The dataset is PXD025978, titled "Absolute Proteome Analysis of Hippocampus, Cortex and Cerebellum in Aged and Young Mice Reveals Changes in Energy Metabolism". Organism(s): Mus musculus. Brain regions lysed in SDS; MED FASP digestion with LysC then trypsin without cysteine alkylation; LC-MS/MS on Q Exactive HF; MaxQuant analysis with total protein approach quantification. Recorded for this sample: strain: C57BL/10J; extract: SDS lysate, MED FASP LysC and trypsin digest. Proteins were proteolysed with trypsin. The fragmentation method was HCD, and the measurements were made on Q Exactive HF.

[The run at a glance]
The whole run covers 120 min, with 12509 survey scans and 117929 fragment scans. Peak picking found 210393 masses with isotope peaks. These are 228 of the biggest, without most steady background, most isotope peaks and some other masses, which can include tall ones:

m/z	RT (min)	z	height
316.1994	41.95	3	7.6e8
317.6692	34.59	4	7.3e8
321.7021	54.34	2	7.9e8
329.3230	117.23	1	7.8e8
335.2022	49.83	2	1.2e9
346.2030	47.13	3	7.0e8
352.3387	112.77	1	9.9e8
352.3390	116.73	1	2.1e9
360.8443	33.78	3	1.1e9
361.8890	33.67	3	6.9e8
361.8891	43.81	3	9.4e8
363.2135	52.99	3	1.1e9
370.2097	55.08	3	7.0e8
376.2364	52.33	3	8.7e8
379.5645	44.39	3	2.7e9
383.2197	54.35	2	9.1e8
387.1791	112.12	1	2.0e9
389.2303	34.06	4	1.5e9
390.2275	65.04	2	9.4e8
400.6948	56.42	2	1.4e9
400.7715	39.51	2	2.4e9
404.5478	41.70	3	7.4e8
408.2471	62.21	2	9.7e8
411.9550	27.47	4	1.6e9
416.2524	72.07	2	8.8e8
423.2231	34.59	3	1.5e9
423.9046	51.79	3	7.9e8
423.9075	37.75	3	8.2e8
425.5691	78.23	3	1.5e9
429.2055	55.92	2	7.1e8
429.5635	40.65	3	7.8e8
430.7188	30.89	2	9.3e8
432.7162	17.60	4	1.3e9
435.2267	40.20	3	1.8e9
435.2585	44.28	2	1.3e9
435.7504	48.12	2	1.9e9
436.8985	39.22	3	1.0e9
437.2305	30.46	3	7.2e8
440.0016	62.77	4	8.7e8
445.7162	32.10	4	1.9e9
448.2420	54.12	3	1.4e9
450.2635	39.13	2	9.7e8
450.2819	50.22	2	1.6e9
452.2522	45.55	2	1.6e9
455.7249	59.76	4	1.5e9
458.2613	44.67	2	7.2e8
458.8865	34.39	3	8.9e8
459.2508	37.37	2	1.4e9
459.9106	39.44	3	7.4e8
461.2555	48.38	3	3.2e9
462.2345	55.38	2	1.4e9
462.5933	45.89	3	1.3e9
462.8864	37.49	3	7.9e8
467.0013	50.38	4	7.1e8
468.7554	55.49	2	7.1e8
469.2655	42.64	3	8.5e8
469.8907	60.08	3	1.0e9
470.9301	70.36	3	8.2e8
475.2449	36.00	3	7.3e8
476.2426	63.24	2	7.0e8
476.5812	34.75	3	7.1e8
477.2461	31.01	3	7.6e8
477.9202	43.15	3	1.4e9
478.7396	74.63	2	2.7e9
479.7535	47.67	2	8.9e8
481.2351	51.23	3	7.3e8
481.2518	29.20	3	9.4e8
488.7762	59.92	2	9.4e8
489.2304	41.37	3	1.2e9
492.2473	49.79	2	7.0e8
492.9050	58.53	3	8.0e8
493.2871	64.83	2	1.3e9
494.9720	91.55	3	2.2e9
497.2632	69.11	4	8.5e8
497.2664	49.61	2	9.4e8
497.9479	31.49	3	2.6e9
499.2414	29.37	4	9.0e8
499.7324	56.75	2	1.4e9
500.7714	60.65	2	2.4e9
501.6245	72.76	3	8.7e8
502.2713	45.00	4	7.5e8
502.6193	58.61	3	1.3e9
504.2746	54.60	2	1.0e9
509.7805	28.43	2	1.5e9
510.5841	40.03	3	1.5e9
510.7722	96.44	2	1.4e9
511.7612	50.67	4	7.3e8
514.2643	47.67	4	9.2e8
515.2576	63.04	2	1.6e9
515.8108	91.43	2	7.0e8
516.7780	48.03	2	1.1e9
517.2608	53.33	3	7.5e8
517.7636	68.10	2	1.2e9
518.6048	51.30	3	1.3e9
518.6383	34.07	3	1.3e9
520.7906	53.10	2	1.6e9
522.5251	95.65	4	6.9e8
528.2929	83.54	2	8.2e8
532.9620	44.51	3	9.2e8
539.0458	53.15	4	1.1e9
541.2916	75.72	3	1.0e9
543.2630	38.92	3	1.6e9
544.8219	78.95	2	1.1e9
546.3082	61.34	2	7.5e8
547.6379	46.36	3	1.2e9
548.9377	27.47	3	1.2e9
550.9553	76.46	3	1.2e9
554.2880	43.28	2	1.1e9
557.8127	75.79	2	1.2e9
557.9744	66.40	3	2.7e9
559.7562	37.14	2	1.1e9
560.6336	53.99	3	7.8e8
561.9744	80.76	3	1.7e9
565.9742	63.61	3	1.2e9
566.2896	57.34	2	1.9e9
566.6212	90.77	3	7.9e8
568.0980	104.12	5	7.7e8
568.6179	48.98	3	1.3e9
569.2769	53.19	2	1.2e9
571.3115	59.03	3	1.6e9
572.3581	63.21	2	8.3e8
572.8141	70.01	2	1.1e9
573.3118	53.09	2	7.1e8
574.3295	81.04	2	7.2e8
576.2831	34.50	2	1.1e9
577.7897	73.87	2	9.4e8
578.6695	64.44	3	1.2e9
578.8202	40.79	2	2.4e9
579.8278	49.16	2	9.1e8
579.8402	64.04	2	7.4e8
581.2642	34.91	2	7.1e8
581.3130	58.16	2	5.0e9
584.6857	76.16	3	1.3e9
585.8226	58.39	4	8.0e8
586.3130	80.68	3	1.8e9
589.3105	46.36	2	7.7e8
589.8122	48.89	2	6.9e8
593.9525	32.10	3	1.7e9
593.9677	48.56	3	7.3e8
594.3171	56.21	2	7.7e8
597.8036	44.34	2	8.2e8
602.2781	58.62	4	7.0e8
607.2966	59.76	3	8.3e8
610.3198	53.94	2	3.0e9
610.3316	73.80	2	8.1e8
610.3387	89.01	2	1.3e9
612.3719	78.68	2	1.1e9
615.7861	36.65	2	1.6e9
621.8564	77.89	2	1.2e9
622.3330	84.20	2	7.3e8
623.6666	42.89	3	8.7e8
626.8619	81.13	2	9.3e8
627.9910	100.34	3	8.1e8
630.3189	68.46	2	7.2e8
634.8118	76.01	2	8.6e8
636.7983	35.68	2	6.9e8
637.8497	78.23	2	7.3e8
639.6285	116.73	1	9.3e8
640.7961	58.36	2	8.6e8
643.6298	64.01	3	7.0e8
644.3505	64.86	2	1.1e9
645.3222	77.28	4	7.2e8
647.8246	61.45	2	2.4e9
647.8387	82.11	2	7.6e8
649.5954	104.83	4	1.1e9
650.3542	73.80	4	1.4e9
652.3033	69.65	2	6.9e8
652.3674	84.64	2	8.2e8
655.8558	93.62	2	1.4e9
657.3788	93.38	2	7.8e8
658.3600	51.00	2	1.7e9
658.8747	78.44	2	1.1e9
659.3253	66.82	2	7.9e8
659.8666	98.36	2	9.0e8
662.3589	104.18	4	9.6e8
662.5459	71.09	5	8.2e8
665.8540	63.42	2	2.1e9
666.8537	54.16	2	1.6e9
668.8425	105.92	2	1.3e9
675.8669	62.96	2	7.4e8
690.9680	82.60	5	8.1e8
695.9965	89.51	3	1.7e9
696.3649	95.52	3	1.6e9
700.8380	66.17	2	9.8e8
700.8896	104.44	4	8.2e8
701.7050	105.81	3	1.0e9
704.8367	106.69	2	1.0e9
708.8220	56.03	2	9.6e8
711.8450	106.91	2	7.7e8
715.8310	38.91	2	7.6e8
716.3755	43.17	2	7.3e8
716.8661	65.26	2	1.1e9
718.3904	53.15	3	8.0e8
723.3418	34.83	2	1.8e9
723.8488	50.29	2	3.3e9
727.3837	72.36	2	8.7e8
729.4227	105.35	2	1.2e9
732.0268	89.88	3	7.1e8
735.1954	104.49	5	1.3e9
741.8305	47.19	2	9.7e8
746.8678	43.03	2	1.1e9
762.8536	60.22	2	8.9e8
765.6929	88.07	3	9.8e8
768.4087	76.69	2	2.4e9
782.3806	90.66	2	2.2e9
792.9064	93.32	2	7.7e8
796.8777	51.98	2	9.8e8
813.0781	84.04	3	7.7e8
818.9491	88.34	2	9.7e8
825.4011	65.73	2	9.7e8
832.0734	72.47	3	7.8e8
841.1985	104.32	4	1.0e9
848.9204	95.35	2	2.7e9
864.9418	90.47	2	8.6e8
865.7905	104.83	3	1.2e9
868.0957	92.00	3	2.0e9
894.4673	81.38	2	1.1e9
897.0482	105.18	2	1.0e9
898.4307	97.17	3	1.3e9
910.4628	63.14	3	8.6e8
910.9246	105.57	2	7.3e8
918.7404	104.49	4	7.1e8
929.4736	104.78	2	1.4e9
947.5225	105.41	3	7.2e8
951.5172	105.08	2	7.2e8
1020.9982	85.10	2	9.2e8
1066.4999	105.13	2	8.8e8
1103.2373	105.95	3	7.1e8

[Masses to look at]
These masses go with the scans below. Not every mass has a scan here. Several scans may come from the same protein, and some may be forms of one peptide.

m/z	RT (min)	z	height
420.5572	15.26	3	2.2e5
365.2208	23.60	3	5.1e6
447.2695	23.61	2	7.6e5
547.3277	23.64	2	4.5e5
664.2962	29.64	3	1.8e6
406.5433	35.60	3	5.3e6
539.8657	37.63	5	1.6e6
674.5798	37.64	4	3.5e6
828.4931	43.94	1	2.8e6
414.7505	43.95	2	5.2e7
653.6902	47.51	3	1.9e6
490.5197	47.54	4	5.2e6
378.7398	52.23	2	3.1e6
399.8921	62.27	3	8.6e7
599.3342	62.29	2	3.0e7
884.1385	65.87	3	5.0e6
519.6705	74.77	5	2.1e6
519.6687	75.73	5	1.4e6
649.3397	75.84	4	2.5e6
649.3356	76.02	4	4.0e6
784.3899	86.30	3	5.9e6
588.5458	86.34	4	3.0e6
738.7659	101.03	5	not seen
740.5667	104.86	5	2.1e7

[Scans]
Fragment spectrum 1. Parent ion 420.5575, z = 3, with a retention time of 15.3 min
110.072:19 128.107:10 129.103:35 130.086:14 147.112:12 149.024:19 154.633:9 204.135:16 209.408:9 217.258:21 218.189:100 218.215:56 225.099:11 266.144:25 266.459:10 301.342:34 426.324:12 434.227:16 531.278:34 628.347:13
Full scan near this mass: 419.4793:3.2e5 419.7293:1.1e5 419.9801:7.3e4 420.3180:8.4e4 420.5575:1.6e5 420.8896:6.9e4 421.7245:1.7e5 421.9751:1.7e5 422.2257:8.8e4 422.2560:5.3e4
Suggested sequence: VIRSDGTPTEGK (0.90)
From: THO complex subunit 5 homolog (Thoc5, Q8BKT7)
Peak labels:
- y1-H2O, 129.103
- y1-NH3, 130.086
- y1, 147.112
- y2, 204.135
- y5++, 266.144
- y4, 434.227
- y5, 531.278
- b6, 628.347

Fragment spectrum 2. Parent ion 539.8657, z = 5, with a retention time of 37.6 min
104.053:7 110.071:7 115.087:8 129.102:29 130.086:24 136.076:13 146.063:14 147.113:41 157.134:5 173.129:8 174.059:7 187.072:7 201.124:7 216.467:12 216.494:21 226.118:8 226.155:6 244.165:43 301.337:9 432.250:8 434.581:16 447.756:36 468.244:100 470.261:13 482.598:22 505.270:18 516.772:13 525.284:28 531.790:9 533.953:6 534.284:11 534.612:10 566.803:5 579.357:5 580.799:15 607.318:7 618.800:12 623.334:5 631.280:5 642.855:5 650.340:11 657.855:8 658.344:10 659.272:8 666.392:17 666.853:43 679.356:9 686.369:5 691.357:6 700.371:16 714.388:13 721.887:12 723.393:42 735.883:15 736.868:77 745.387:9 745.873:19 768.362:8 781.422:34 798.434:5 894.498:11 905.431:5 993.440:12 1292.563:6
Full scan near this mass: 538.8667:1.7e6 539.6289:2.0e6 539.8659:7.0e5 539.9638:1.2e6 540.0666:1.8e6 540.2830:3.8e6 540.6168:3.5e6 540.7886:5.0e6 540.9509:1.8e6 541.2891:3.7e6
Suggested sequence: RGQQRPPDPQPSDPPHPFNTSDPK (0.90)
From: Myocardin-related transcription factor B (Mrtfb, P59759)
Peak labels:
- H immonium, 110.071
- y1-H2O, 129.102
- y1-NH3, 130.086
- y1, 147.113
- y2-H2O, 226.155
- y2, 244.165
- b8++, 468.244
- b9++, 516.772
- b10++, 580.799
- y11++, 618.800
- int PSDPPH, 631.280
- b6, 723.393
- y14++, 768.362
- y8, 905.431
Probable second peptide in the scan: ADIDSYRIK [z=2] - b2 187.072, y4 579.357, y5 666.392, y6 781.422, y7 894.498

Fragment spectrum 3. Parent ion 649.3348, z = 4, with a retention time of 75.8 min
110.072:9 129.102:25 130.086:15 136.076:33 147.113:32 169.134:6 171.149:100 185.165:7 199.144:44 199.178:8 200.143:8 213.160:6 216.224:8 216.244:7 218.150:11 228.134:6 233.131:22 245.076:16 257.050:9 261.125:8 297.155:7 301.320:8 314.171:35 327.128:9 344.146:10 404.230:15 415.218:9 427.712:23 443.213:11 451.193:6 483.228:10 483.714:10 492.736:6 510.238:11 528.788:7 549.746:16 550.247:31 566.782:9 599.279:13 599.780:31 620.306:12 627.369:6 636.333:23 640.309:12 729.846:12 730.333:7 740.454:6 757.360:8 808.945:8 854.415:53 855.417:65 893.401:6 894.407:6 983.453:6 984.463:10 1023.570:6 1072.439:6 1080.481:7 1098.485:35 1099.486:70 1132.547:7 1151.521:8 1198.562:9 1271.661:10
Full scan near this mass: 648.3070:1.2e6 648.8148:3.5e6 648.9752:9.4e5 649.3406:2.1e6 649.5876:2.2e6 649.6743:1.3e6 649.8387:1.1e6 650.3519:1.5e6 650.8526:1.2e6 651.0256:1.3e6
Suggested sequence: YGGRHTVTM(ox)IPGDGIGPELMLHVK (0.90)
From: Isocitrate dehydrogenase [NAD] subunit gamma 1, mitochondrial (Idh3g, P70404)
Peak labels:
- H immonium, 110.072
- y1-H2O, 129.102
- y1-NH3, 130.086
- Y immonium, 136.076
- y1, 147.113
- int GIG, 228.134
- int PGDG, 327.128
- b8-H2O++, 427.712
- b9++, 510.238
- b10++, 566.782
- y5, 627.369
- b14++, 729.846
- y6, 740.454
- b8-H2O, 854.415
- b8-NH3, 855.417
- y9, 1023.570
- b10, 1132.547

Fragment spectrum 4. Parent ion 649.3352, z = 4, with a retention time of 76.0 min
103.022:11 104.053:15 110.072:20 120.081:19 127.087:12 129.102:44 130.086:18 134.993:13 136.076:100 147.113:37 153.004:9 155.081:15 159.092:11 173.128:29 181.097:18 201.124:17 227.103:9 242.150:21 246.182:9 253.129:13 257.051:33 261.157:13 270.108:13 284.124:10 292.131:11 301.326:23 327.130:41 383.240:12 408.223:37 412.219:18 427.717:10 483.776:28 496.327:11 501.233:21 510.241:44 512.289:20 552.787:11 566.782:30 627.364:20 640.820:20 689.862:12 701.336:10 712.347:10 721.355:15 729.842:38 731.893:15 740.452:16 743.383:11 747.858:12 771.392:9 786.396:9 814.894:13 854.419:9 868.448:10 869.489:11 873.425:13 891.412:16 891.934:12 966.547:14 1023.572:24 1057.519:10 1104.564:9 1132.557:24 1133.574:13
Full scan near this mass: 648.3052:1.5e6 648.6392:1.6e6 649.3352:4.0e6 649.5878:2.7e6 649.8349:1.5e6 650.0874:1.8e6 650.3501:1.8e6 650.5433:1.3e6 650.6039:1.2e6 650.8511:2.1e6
Same precursor as scan 3 and at about the same time. Recurring here: scan 3's b9++, b10, b10++, b14++, y1, y5, y6 and y9.
Suggested sequence: YGGRHTVTM(ox)IPGDGIGPELMLHVK (0.99)
From: Isocitrate dehydrogenase [NAD] subunit gamma 1, mitochondrial (Idh3g, P70404)
Peak labels:
- M immonium, 104.053
- H immonium, 110.072
- int PG-CO, 127.087
- y1-H2O, 129.102
- y1-NH3, 130.086
- Y immonium, 136.076
- y1, 147.113
- int PG, 155.081
- int TV-CO, 173.128
- int TV, 201.124
- int PE, 227.103
- y2, 246.182
- int PGD, 270.108
- int GPE, 284.124
- int PGDG, 327.130
- y3, 383.240
- b8-H2O++, 427.717
- y8++, 483.776
- y4, 496.327
- b9-H2O++, 501.233
- b9++, 510.241
- y9++, 512.289
- b10++, 566.782
- y5, 627.364
- b13++, 701.336
- b14++, 729.842
- y14++, 731.893
- y6, 740.452
- b7, 771.392
- b15++, 786.396
- b16++, 814.894
- b8-H2O, 854.419
- y7, 869.489
- y8, 966.547
- y9, 1023.572
- a10, 1104.564
- b10, 1132.557

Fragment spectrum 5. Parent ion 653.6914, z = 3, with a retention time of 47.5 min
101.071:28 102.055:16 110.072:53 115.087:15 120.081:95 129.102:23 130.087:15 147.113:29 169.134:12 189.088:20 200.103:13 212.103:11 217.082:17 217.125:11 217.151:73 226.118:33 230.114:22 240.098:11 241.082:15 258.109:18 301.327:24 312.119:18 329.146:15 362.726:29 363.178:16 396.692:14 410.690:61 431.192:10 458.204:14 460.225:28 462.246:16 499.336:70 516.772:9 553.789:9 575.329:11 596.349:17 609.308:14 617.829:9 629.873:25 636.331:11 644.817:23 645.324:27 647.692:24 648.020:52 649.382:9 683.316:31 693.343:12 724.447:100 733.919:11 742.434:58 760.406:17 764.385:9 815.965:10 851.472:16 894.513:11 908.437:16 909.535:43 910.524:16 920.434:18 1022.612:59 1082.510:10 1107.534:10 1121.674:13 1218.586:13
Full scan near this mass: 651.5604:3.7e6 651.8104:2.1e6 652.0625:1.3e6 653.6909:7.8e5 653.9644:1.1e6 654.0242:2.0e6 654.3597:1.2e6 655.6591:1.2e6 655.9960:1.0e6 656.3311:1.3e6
Suggested sequence: QEAFPQHVLGQPQPVRK (0.99)
From: Myocardin-related transcription factor B (Mrtfb, P59759)
Peak labels:
- a1, 101.071
- E immonium, 102.055
- H immonium, 110.072
- F immonium, 120.081
- y1-H2O, 129.102
- y1-NH3, 130.087
- y1, 147.113
- int PQ, 226.118
- a2, 230.114
- b2-H2O, 240.098
- b2-NH3, 241.082
- b2, 258.109
- b3-NH3, 312.119
- b3, 329.146
- y6++, 362.726
- int PQH, 363.178
- b7-H2O++, 410.690
- b4-H2O, 458.204
- b8-H2O++, 460.225
- int PQHV, 462.246
- y4, 499.336
- b9-H2O++, 516.772
- int PQHVL, 575.329
- b11-H2O++, 609.308
- y11++, 629.873
- p-H2O+++, 647.692
- p-NH3+++, 648.020
- b6-H2O, 683.316
- y6, 724.447
- y13-NH3++, 733.919
- y13++, 742.434
- y14++, 815.965
- y8, 909.535
- b8-NH3, 920.434
- y9, 1022.612
- y10, 1121.674
- b11-NH3, 1218.586

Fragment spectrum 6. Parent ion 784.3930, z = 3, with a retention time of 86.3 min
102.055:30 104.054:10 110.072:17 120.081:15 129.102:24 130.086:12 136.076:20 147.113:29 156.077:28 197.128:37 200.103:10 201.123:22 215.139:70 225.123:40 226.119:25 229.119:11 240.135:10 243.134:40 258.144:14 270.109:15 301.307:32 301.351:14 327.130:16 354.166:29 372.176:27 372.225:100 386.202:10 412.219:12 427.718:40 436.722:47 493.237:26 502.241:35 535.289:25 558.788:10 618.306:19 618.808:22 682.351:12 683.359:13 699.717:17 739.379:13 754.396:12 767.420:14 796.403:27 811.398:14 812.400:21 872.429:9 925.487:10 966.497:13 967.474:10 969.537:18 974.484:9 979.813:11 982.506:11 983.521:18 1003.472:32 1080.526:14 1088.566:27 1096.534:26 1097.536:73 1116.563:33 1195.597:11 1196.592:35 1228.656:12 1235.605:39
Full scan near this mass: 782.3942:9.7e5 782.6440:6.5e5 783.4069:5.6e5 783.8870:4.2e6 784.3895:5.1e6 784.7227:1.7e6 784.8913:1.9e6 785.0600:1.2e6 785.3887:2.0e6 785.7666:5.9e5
Suggested sequence: YGGRHTVTMIPGDGIGPELMLH (0.90)
From: Isocitrate dehydrogenase [NAD] subunit gamma 1, mitochondrial (Idh3g, P70404)
Peak labels:
- E immonium, 102.055
- M immonium, 104.054
- H immonium, 110.072
- Y immonium, 136.076
- y1, 156.077
- int PGD, 270.109
- int PGDG, 327.130
- b7++, 386.202
- b8-H2O++, 427.718
- b8++, 436.722
- b9-H2O++, 493.237
- b9++, 502.241
- b10++, 558.788
- y12++, 618.306
- y12++ isotope, 618.808
- y6, 739.379
- y7, 796.403
- b8, 872.429
- y9, 966.497
- b19-H2O++, 967.474
- b9, 1003.472
- a10, 1088.566
- b10, 1116.563
- b11-H2O, 1195.597
- b11-NH3, 1196.592
- y12, 1235.605

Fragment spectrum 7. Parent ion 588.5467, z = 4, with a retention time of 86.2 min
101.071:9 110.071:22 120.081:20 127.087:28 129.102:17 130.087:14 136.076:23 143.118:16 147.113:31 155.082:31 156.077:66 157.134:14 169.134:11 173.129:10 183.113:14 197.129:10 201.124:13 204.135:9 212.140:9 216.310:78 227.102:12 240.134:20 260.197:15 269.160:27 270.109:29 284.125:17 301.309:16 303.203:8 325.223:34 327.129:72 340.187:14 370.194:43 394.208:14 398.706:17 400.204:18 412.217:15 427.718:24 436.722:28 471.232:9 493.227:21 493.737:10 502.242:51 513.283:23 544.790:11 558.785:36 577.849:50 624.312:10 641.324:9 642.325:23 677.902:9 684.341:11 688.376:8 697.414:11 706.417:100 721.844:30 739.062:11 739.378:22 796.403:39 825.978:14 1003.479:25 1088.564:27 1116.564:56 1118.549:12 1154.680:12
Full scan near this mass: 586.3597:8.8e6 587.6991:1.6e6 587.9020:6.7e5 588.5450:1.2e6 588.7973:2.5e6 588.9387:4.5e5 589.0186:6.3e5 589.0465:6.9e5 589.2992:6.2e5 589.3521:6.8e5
Same neutral mass as scan 6, in a different charge state and at about the same time. Shared peaks include that scan's b8++, b9, b9++, b10, b10++, y1, y6 and y7.
Suggested sequence: YGGRHTVTMIPGDGIGPELMLH (0.99)
From: Isocitrate dehydrogenase [NAD] subunit gamma 1, mitochondrial (Idh3g, P70404)
Peak labels:
- H immonium, 110.071
- int PG-CO, 127.087
- Y immonium, 136.076
- int PG, 155.082
- y1, 156.077
- int TV-CO, 173.129
- int TV-H2O, 183.113
- int TV, 201.124
- int PE, 227.102
- y2, 269.160
- int PGD, 270.109
- int GPE, 284.125
- int PGDG, 327.129
- int PEL, 340.187
- y6++, 370.194
- y7++, 398.706
- y3, 400.204
- b8-H2O++, 427.718
- b8++, 436.722
- b9++, 502.242
- y4, 513.283
- b10++, 558.785
- y5-H2O, 624.312
- y5, 642.325
- b14++, 721.844
- y6, 739.378
- y7, 796.403
- b9, 1003.479
- a10, 1088.564
- b10, 1116.564

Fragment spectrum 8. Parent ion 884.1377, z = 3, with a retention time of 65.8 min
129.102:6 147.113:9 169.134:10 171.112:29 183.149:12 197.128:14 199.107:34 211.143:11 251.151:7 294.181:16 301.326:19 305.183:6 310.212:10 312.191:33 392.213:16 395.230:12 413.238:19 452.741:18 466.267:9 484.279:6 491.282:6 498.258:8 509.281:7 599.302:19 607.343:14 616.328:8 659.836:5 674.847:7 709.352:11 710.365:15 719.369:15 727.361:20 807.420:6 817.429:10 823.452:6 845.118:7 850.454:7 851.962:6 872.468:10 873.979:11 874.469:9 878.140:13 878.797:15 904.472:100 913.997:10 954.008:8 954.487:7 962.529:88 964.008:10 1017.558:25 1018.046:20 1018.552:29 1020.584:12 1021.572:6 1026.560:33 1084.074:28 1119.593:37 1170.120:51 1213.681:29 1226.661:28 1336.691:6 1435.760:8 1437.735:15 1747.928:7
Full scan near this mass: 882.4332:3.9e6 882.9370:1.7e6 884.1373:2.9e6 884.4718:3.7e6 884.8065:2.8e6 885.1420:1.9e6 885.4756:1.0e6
Suggested sequence: TPLTADQPPTRSTAPVLPTNTVSSAK (0.98)
From: Myocardin-related transcription factor B (Mrtfb, P59759)
Peak labels:
- y1-H2O, 129.102
- y1, 147.113
- int PV-CO, 169.134
- a2, 171.112
- int PL-CO, 183.149
- int PV, 197.128
- b2, 199.107
- int PL, 211.143
- b3-H2O, 294.181
- y3, 305.183
- int PVL, 310.212
- b3, 312.191
- y4, 392.213
- b4-H2O, 395.230
- b4, 413.238
- y9++, 452.741
- b5-H2O, 466.267
- b5, 484.279
- y5, 491.282
- int PLTAD, 498.258
- y10++, 509.281
- b6, 599.302
- y12++, 607.343
- b13-H2O++, 674.847
- b7-H2O, 709.352
- b14-H2O++, 710.365
- b14++, 719.369
- b7, 727.361
- y8, 807.420
- b16++, 817.429
- y25+++, 850.454
- b17++, 873.979
- p-H2O+++, 878.140
- y9, 904.472
- y18++, 913.997
- y19-NH3++, 954.008
- y19++, 962.529
- b19-H2O++, 964.008
- y10, 1017.558
- y20-NH3++, 1018.046
- y20-NH3++ isotope, 1018.552
- y20++, 1026.560
- y21++, 1084.074
- y22++, 1119.593
- y23++, 1170.120
- y12, 1213.681
- y24++, 1226.661
- b14, 1437.735

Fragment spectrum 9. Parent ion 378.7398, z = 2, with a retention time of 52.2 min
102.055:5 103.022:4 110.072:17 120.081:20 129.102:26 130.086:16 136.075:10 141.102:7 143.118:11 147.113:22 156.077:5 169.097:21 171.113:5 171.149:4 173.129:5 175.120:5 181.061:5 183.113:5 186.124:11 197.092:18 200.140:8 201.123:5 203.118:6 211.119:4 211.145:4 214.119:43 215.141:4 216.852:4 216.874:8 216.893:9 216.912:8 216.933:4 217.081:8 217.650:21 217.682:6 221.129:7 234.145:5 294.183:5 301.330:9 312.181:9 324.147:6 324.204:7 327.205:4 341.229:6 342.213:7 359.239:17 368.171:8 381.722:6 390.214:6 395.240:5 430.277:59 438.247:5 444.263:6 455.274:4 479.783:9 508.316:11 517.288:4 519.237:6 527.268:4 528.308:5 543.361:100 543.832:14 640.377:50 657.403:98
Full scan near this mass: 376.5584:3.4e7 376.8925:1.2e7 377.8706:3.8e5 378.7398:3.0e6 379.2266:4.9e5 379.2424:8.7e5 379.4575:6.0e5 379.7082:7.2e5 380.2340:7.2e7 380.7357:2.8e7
Suggested sequence: VNLALAR (0.99)
From: Protein Shroom1 (Shroom1, Q5SX79)
Peak labels:
- y1, 175.120
- a2, 186.124
- b2-NH3, 197.092
- b2, 214.119
- b3, 327.205
- y3-H2O, 341.229
- y3-NH3, 342.213
- y3, 359.239
- y4, 430.277
- y5, 543.361
- y6-NH3, 640.377
- y6, 657.403

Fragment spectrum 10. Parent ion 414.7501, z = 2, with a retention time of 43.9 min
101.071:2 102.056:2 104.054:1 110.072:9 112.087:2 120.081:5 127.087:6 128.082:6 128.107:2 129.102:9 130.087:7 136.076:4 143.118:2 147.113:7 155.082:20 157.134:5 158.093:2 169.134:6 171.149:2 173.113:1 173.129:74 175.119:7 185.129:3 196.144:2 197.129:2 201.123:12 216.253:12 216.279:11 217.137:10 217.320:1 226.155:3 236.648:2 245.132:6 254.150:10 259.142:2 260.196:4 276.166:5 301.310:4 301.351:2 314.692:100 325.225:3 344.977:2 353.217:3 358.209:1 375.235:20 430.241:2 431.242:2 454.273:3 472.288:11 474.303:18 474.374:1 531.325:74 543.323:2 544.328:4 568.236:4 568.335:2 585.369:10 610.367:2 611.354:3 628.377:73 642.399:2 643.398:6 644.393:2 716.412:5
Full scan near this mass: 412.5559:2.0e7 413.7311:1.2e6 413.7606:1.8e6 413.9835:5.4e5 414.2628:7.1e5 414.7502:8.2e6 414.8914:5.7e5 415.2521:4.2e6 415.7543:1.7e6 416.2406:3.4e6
Suggested sequence: SLPGVVTR (0.99)
From: Isocitrate dehydrogenase [NAD] subunit gamma 1, mitochondrial (Idh3g, P70404)
Peak labels:
- R-NH3 immonium, 112.087
- int PG-CO, 127.087
- int PG, 155.082
- y1-NH3, 158.093
- a2, 173.129
- y1, 175.119
- b2, 201.123
- int PGV, 254.150
- y2-NH3, 259.142
- y2, 276.166
- y6++, 314.692
- int PGVV, 353.217
- y3-NH3, 358.209
- y3, 375.235
- y4, 474.303
- y5, 531.325
- y6-H2O, 610.367
- y6-NH3, 611.354
- y6, 628.377

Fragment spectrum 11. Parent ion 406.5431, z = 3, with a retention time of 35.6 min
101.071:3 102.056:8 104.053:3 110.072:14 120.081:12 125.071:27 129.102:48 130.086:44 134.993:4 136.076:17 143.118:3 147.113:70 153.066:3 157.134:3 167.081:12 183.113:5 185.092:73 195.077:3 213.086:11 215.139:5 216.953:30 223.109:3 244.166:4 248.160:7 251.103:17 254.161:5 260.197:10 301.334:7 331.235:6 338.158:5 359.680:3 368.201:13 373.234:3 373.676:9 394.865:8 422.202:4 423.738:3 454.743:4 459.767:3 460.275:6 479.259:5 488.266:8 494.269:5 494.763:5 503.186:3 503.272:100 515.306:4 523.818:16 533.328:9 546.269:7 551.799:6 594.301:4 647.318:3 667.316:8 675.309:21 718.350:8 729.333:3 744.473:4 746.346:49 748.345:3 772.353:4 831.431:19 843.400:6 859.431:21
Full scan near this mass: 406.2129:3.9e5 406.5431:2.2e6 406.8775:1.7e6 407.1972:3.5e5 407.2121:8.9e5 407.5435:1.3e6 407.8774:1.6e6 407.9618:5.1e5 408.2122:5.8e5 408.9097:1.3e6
Suggested sequence: DPPRYEEAIK (0.99)
From: Myocardin-related transcription factor B (Mrtfb, P59759)
Peak labels:
- E immonium, 102.056
- y1-H2O, 129.102
- y1-NH3, 130.086
- Y immonium, 136.076
- y1, 147.113
- a2, 185.092
- b2-H2O, 195.077
- b2, 213.086
- int PR, 254.161
- y2, 260.197
- y3, 331.235
- y9+++, 368.201
- y7++, 454.743
- y4, 460.275
- y8-H2O++, 494.269
- y8-NH3++, 494.763
- y8++, 503.272
- int PRYE, 546.269
- y9++, 551.799
- int PRYEE, 675.309
- int PRYEEA, 746.346

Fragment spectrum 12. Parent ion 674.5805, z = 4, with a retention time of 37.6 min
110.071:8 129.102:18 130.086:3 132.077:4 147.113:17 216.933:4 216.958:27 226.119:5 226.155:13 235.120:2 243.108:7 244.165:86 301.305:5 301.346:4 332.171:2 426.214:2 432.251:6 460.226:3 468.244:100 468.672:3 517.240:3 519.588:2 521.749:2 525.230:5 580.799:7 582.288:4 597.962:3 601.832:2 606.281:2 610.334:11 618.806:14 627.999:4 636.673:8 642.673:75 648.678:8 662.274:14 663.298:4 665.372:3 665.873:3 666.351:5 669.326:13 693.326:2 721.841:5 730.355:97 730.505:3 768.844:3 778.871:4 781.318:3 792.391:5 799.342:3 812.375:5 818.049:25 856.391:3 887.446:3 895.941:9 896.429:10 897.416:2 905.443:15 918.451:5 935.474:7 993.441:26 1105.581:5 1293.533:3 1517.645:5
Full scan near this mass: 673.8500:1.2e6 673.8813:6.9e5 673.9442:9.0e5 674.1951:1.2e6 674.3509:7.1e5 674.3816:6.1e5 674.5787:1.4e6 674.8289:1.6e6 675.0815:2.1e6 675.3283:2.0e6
The same neutral mass as scan 2, in a different charge state and at about the same time. Recurring here: that scan's b8++, b10++, y1, y2, y8 and y11++.
Suggested sequence: RGQQRPPDPQPSDPPHPFNTSDPK (0.90)
From: Myocardin-related transcription factor B (Mrtfb, P59759)
Peak labels:
- H immonium, 110.071
- y1-H2O, 129.102
- y1-NH3, 130.086
- y1, 147.113
- int PQ, 226.119
- y2-H2O, 226.155
- int PH, 235.120
- y2, 244.165
- int PPH, 332.171
- b8++, 468.244
- b14+++, 519.588
- y9++, 521.749
- int PQPSD, 525.230
- b10++, 580.799
- y11++, 618.806
- int PFNTSD, 662.274
- b13-NH3++, 721.841
- b13++, 730.355
- b14++, 778.871
- b22+++, 818.049
- b16++, 895.941
- y8, 905.443
- b8-NH3, 918.451
- b8, 935.474

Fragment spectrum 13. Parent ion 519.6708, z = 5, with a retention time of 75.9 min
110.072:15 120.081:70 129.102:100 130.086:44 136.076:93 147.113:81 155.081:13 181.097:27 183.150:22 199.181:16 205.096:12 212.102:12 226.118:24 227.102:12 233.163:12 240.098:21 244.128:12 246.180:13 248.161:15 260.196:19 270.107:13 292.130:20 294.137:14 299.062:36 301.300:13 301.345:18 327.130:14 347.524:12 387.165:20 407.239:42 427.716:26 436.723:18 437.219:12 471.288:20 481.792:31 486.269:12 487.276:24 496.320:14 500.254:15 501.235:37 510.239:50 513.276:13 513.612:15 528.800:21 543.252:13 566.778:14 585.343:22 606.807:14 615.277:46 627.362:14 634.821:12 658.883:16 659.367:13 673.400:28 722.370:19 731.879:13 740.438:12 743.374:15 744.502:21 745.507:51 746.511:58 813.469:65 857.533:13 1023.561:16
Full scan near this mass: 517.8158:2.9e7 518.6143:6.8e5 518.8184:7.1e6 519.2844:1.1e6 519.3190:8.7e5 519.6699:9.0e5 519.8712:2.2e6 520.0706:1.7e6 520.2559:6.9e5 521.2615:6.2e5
The same neutral mass as scan 4, in a different charge state and at about the same time. Shared peaks include scan 4's b10++, y1, y2, y4, y5, y6, y9 and y14++.
Suggested sequence: YGGRHTVTM(ox)IPGDGIGPELMLHVK (0.90)
From: Isocitrate dehydrogenase [NAD] subunit gamma 1, mitochondrial (Idh3g, P70404)
Peak labels:
- H immonium, 110.072
- y1-H2O, 129.102
- y1-NH3, 130.086
- Y immonium, 136.076
- y1, 147.113
- y2, 246.180
- int PGD, 270.107
- int PGDG, 327.130
- b8-H2O++, 427.716
- b8++, 436.723
- y4, 496.320
- b9-H2O++, 501.235
- b9++, 510.239
- b10++, 566.778
- y5, 627.362
- b12-H2O++, 634.821
- y14++, 731.879
- y6, 740.438
- y9, 1023.561

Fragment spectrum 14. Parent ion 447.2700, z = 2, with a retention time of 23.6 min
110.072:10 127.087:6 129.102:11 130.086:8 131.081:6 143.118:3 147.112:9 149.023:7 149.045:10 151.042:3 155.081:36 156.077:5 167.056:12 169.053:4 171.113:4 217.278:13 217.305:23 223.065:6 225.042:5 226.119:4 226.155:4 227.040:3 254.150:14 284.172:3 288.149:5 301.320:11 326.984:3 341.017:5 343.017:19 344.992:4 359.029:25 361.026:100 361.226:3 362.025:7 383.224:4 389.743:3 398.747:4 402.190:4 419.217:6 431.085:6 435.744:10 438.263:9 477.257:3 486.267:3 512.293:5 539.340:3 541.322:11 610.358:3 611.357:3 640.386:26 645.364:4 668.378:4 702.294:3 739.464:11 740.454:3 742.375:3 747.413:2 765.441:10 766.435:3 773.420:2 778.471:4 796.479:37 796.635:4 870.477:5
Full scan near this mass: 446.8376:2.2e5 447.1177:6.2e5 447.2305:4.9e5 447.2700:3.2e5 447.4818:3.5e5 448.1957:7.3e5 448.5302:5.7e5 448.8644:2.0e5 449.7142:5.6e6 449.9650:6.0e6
Suggested sequence: PGVVTRHK (0.99)
From: Isocitrate dehydrogenase [NAD] subunit gamma 1, mitochondrial (Idh3g, P70404)
Peak labels:
- H immonium, 110.072
- a2, 127.087
- y1-H2O, 129.102
- y1-NH3, 130.086
- y1, 147.112
- b2, 155.081
- a3, 226.155
- b3, 254.150
- y2, 284.172
- y6-H2O++, 361.226
- y7-H2O++, 389.743
- y7++, 398.747
- p-H2O++, 438.263
- y4, 541.322
- b6, 610.358
- y5, 640.386
- y6, 739.464
- b7, 747.413
- y7-H2O, 778.471
- y7, 796.479

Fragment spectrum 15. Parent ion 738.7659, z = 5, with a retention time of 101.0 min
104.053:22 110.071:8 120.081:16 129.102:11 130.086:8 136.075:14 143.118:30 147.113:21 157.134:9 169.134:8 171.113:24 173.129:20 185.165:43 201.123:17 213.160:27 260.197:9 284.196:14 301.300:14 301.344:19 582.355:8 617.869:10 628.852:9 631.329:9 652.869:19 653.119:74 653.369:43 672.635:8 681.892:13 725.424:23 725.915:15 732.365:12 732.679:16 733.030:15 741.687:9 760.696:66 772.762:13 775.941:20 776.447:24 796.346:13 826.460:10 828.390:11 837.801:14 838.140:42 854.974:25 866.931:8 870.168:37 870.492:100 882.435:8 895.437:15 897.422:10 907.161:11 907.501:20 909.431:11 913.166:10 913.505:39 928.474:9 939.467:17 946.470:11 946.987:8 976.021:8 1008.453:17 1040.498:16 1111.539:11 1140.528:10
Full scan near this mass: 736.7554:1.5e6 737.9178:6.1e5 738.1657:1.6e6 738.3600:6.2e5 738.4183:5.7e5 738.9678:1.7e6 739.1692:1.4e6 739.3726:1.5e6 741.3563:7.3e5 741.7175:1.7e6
Suggested sequence: AVLASMDNENMHTPDIGGQGTTSQAIQDIIRHIR (0.90)
From: Isocitrate dehydrogenase [NAD] subunit gamma 1, mitochondrial (Idh3g, P70404)
Peak labels:
- M immonium, 104.053
- H immonium, 110.071
- a2, 143.118
- b2, 171.113
- b3, 284.196
- y9++, 582.355
- y10++, 617.869
- y11++, 681.892
- y12++, 725.424
- y13++, 775.941
- y13++ isotope, 776.447
- y14++, 826.460
- y15++, 854.974
- y18++, 976.021

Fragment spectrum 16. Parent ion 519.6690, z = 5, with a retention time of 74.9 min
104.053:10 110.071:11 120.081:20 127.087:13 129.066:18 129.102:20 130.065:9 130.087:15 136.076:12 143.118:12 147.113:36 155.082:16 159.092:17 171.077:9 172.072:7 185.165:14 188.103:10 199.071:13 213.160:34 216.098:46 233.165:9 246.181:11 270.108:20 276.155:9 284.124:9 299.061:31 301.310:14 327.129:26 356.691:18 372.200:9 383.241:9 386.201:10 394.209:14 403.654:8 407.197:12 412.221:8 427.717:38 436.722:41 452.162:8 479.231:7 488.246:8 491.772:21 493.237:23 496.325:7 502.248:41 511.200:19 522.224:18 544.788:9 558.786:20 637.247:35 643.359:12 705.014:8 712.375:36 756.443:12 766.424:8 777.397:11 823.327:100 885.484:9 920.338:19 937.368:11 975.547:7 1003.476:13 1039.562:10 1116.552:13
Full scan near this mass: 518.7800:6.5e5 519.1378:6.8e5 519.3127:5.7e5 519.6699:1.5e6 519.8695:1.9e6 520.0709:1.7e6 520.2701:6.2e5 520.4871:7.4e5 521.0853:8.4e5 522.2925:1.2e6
Same neutral mass as scan 4, at another charge. A modification may sit on another residue here, which would move the fragments between the two sites. Shared peaks include that scan's y1, y2, y3 and y4.
Suggested sequence: YGGRHTVTMIPGDGIGPELM(ox)LHVK (0.99)
From: Isocitrate dehydrogenase [NAD] subunit gamma 1, mitochondrial (Idh3g, P70404)
Peak labels:
- M immonium, 104.053
- H immonium, 110.071
- y1-H2O, 129.102
- y1-NH3, 130.087
- Y immonium, 136.076
- y1, 147.113
- y2, 246.181
- int PGD, 270.108
- int GPE, 284.124
- int PGDG, 327.129
- y3, 383.241
- b7++, 386.201
- b8-H2O++, 427.717
- b8++, 436.722
- y8++, 491.772
- b9-H2O++, 493.237
- y4, 496.325
- b9++, 502.248
- b10++, 558.786
- y5, 643.359
- y6, 756.443
- y7, 885.484
- b9, 1003.476
- y9, 1039.562
- b10, 1116.552

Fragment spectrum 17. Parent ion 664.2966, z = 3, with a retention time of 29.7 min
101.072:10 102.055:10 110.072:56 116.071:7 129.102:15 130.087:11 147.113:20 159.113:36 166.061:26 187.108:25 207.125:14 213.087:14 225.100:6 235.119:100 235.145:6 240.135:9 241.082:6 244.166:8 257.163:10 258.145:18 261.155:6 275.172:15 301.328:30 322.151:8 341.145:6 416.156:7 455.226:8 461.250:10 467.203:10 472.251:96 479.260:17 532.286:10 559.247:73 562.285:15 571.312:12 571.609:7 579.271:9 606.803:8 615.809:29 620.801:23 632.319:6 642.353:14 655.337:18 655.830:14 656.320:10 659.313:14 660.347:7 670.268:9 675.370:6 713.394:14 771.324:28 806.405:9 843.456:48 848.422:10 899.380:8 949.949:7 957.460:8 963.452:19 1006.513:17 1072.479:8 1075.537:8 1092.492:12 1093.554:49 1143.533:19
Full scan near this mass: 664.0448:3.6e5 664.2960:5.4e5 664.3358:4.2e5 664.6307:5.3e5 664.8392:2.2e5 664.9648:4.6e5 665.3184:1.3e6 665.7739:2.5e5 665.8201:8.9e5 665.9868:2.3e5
Suggested sequence: REGTDPDQEDSTQAWQK (0.99)
From: Capping protein, Arp2/3 and myosin-I linker protein 3 (Carmil3, Q3UFQ8)
Peak labels:
- Q immonium, 101.072
- E immonium, 102.055
- y1-H2O, 129.102
- y1-NH3, 130.087
- y1, 147.113
- y2-H2O, 257.163
- y2-NH3, 258.145
- y2, 275.172
- int PDQ, 341.145
- y3, 461.250
- y4, 532.286
- b5, 559.247
- y5, 660.347
- b7, 771.324
- y7, 848.422
- b8, 899.380
- y8, 963.452
- y9, 1092.492
Probable second peptide in the scan: PHSYPALSAEQK [z=2] - b2 235.119, b3 322.151, y5 562.285, y6 675.370, y8 843.456, y9 1006.513, y10 1093.554

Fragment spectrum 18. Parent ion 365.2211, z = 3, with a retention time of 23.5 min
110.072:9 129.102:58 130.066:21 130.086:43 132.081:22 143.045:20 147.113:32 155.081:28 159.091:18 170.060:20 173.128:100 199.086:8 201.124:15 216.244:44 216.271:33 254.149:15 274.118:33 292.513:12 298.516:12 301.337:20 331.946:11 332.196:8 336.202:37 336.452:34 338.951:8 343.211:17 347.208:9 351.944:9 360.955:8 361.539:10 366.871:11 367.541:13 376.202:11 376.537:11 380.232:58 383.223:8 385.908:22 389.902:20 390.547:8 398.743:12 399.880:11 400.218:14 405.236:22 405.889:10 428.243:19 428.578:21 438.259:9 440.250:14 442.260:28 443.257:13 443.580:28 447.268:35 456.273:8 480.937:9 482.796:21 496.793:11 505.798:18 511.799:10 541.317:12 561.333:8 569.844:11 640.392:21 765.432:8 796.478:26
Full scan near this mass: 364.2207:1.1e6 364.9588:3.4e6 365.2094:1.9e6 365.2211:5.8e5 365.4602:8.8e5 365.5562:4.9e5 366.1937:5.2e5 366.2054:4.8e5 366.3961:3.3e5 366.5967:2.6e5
Compared with scan 14, this peptide measures about 200.12 Da heavier. The two peak together, so the shorter may have broken off the longer in the ion source. Recurring here: that scan's y1, y4, y5, y7 and y7++.
Suggested sequence: SLPGVVTRHK (0.99)
From: Isocitrate dehydrogenase [NAD] subunit gamma 1, mitochondrial (Idh3g, P70404)
Peak labels:
- H immonium, 110.072
- y1-H2O, 129.102
- y1-NH3, 130.086
- y1, 147.113
- a2, 173.128
- b2, 201.124
- int PGV, 254.149
- y8+++, 298.516
- y7++, 398.743
- y8-H2O++, 438.259
- y8++, 447.268
- y4, 541.317
- y5, 640.392
- y7, 796.478

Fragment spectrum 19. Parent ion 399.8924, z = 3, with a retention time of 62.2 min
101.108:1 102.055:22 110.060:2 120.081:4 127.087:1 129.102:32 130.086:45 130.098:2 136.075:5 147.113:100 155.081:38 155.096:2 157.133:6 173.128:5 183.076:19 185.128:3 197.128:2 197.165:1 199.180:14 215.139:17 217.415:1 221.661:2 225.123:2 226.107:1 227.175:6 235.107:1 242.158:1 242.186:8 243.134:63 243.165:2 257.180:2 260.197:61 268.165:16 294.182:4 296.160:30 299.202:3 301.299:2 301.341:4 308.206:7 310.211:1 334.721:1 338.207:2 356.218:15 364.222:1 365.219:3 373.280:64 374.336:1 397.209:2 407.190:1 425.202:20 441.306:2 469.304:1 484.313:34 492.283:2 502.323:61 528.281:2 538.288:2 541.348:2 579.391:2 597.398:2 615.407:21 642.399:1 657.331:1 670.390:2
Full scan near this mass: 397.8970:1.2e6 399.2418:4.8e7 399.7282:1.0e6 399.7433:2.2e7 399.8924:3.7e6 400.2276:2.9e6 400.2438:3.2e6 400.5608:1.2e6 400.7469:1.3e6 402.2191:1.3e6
Suggested sequence: SLRIAEYAFK (0.99)
From: Isocitrate dehydrogenase [NAD] subunit gamma 1, mitochondrial (Idh3g, P70404)
Peak labels:
- K immonium, 101.108
- E immonium, 102.055
- F immonium, 120.081
- y1-H2O, 129.102
- y1-NH3, 130.086
- Y immonium, 136.075
- y1, 147.113
- a2, 173.128
- y2, 294.182
- y3, 365.219
- y4, 528.281
- b5, 541.348
- a6, 642.399
- y5, 657.331
- b6, 670.390

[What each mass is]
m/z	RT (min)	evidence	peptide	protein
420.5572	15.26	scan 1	VIRSDGTPTEGK	Thoc5
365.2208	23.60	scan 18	SLPGVVTRHK	Idh3g
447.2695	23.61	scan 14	PGVVTRHK	Idh3g
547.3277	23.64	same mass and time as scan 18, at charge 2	SLPGVVTRHK	Idh3g
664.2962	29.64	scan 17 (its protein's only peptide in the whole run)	REGTDPDQEDSTQAWQK	Carmil3 (rests on one peptide)
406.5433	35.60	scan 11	DPPRYEEAIK	Mrtfb
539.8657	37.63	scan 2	RGQQRPPDPQPSDPPHPFNTSDPK	Mrtfb
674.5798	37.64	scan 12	RGQQRPPDPQPSDPPHPFNTSDPK	Mrtfb
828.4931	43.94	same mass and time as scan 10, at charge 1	SLPGVVTR	Idh3g
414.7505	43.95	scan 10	SLPGVVTR	Idh3g
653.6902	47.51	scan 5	QEAFPQHVLGQPQPVRK	Mrtfb
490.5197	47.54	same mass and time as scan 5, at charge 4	QEAFPQHVLGQPQPVRK	Mrtfb
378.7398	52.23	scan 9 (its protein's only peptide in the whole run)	VNLALAR	Shroom1 (rests on one peptide)
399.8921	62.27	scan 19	SLRIAEYAFK	Idh3g
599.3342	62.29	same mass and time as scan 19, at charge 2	SLRIAEYAFK	Idh3g
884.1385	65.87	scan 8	TPLTADQPPTRSTAPVLPTNTVSSAK	Mrtfb
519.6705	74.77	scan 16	YGGRHTVTMIPGDGIGPELM(ox)LHVK	Idh3g
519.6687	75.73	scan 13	YGGRHTVTM(ox)IPGDGIGPELMLHVK	Idh3g
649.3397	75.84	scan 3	YGGRHTVTM(ox)IPGDGIGPELMLHVK	Idh3g
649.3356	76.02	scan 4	YGGRHTVTM(ox)IPGDGIGPELMLHVK	Idh3g
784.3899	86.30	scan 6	YGGRHTVTMIPGDGIGPELMLH	Idh3g
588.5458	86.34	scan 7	YGGRHTVTMIPGDGIGPELMLH	Idh3g
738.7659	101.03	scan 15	AVLASMDNENMHTPDIGGQGTTSQAIQDIIRHIR	Idh3g
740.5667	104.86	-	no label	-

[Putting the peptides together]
- Scans 2, 5, 8, 11 and 12: 4 peptides of Myocardin-related transcription factor B (Mrtfb, P59759). These scans cover residues 234-259, 590-613, 767-783 and 862-871 of its 1080 residues.
- Scans 3, 4, 6, 7, 10, 13, 14, 15, 16, 18 and 19: 7 peptides of Isocitrate dehydrogenase [NAD] subunit gamma 1, mitochondrial (Idh3g, P70404). These scans cover residues 51-74, 150-159, 197-206 and 351-384 of its 393 residues.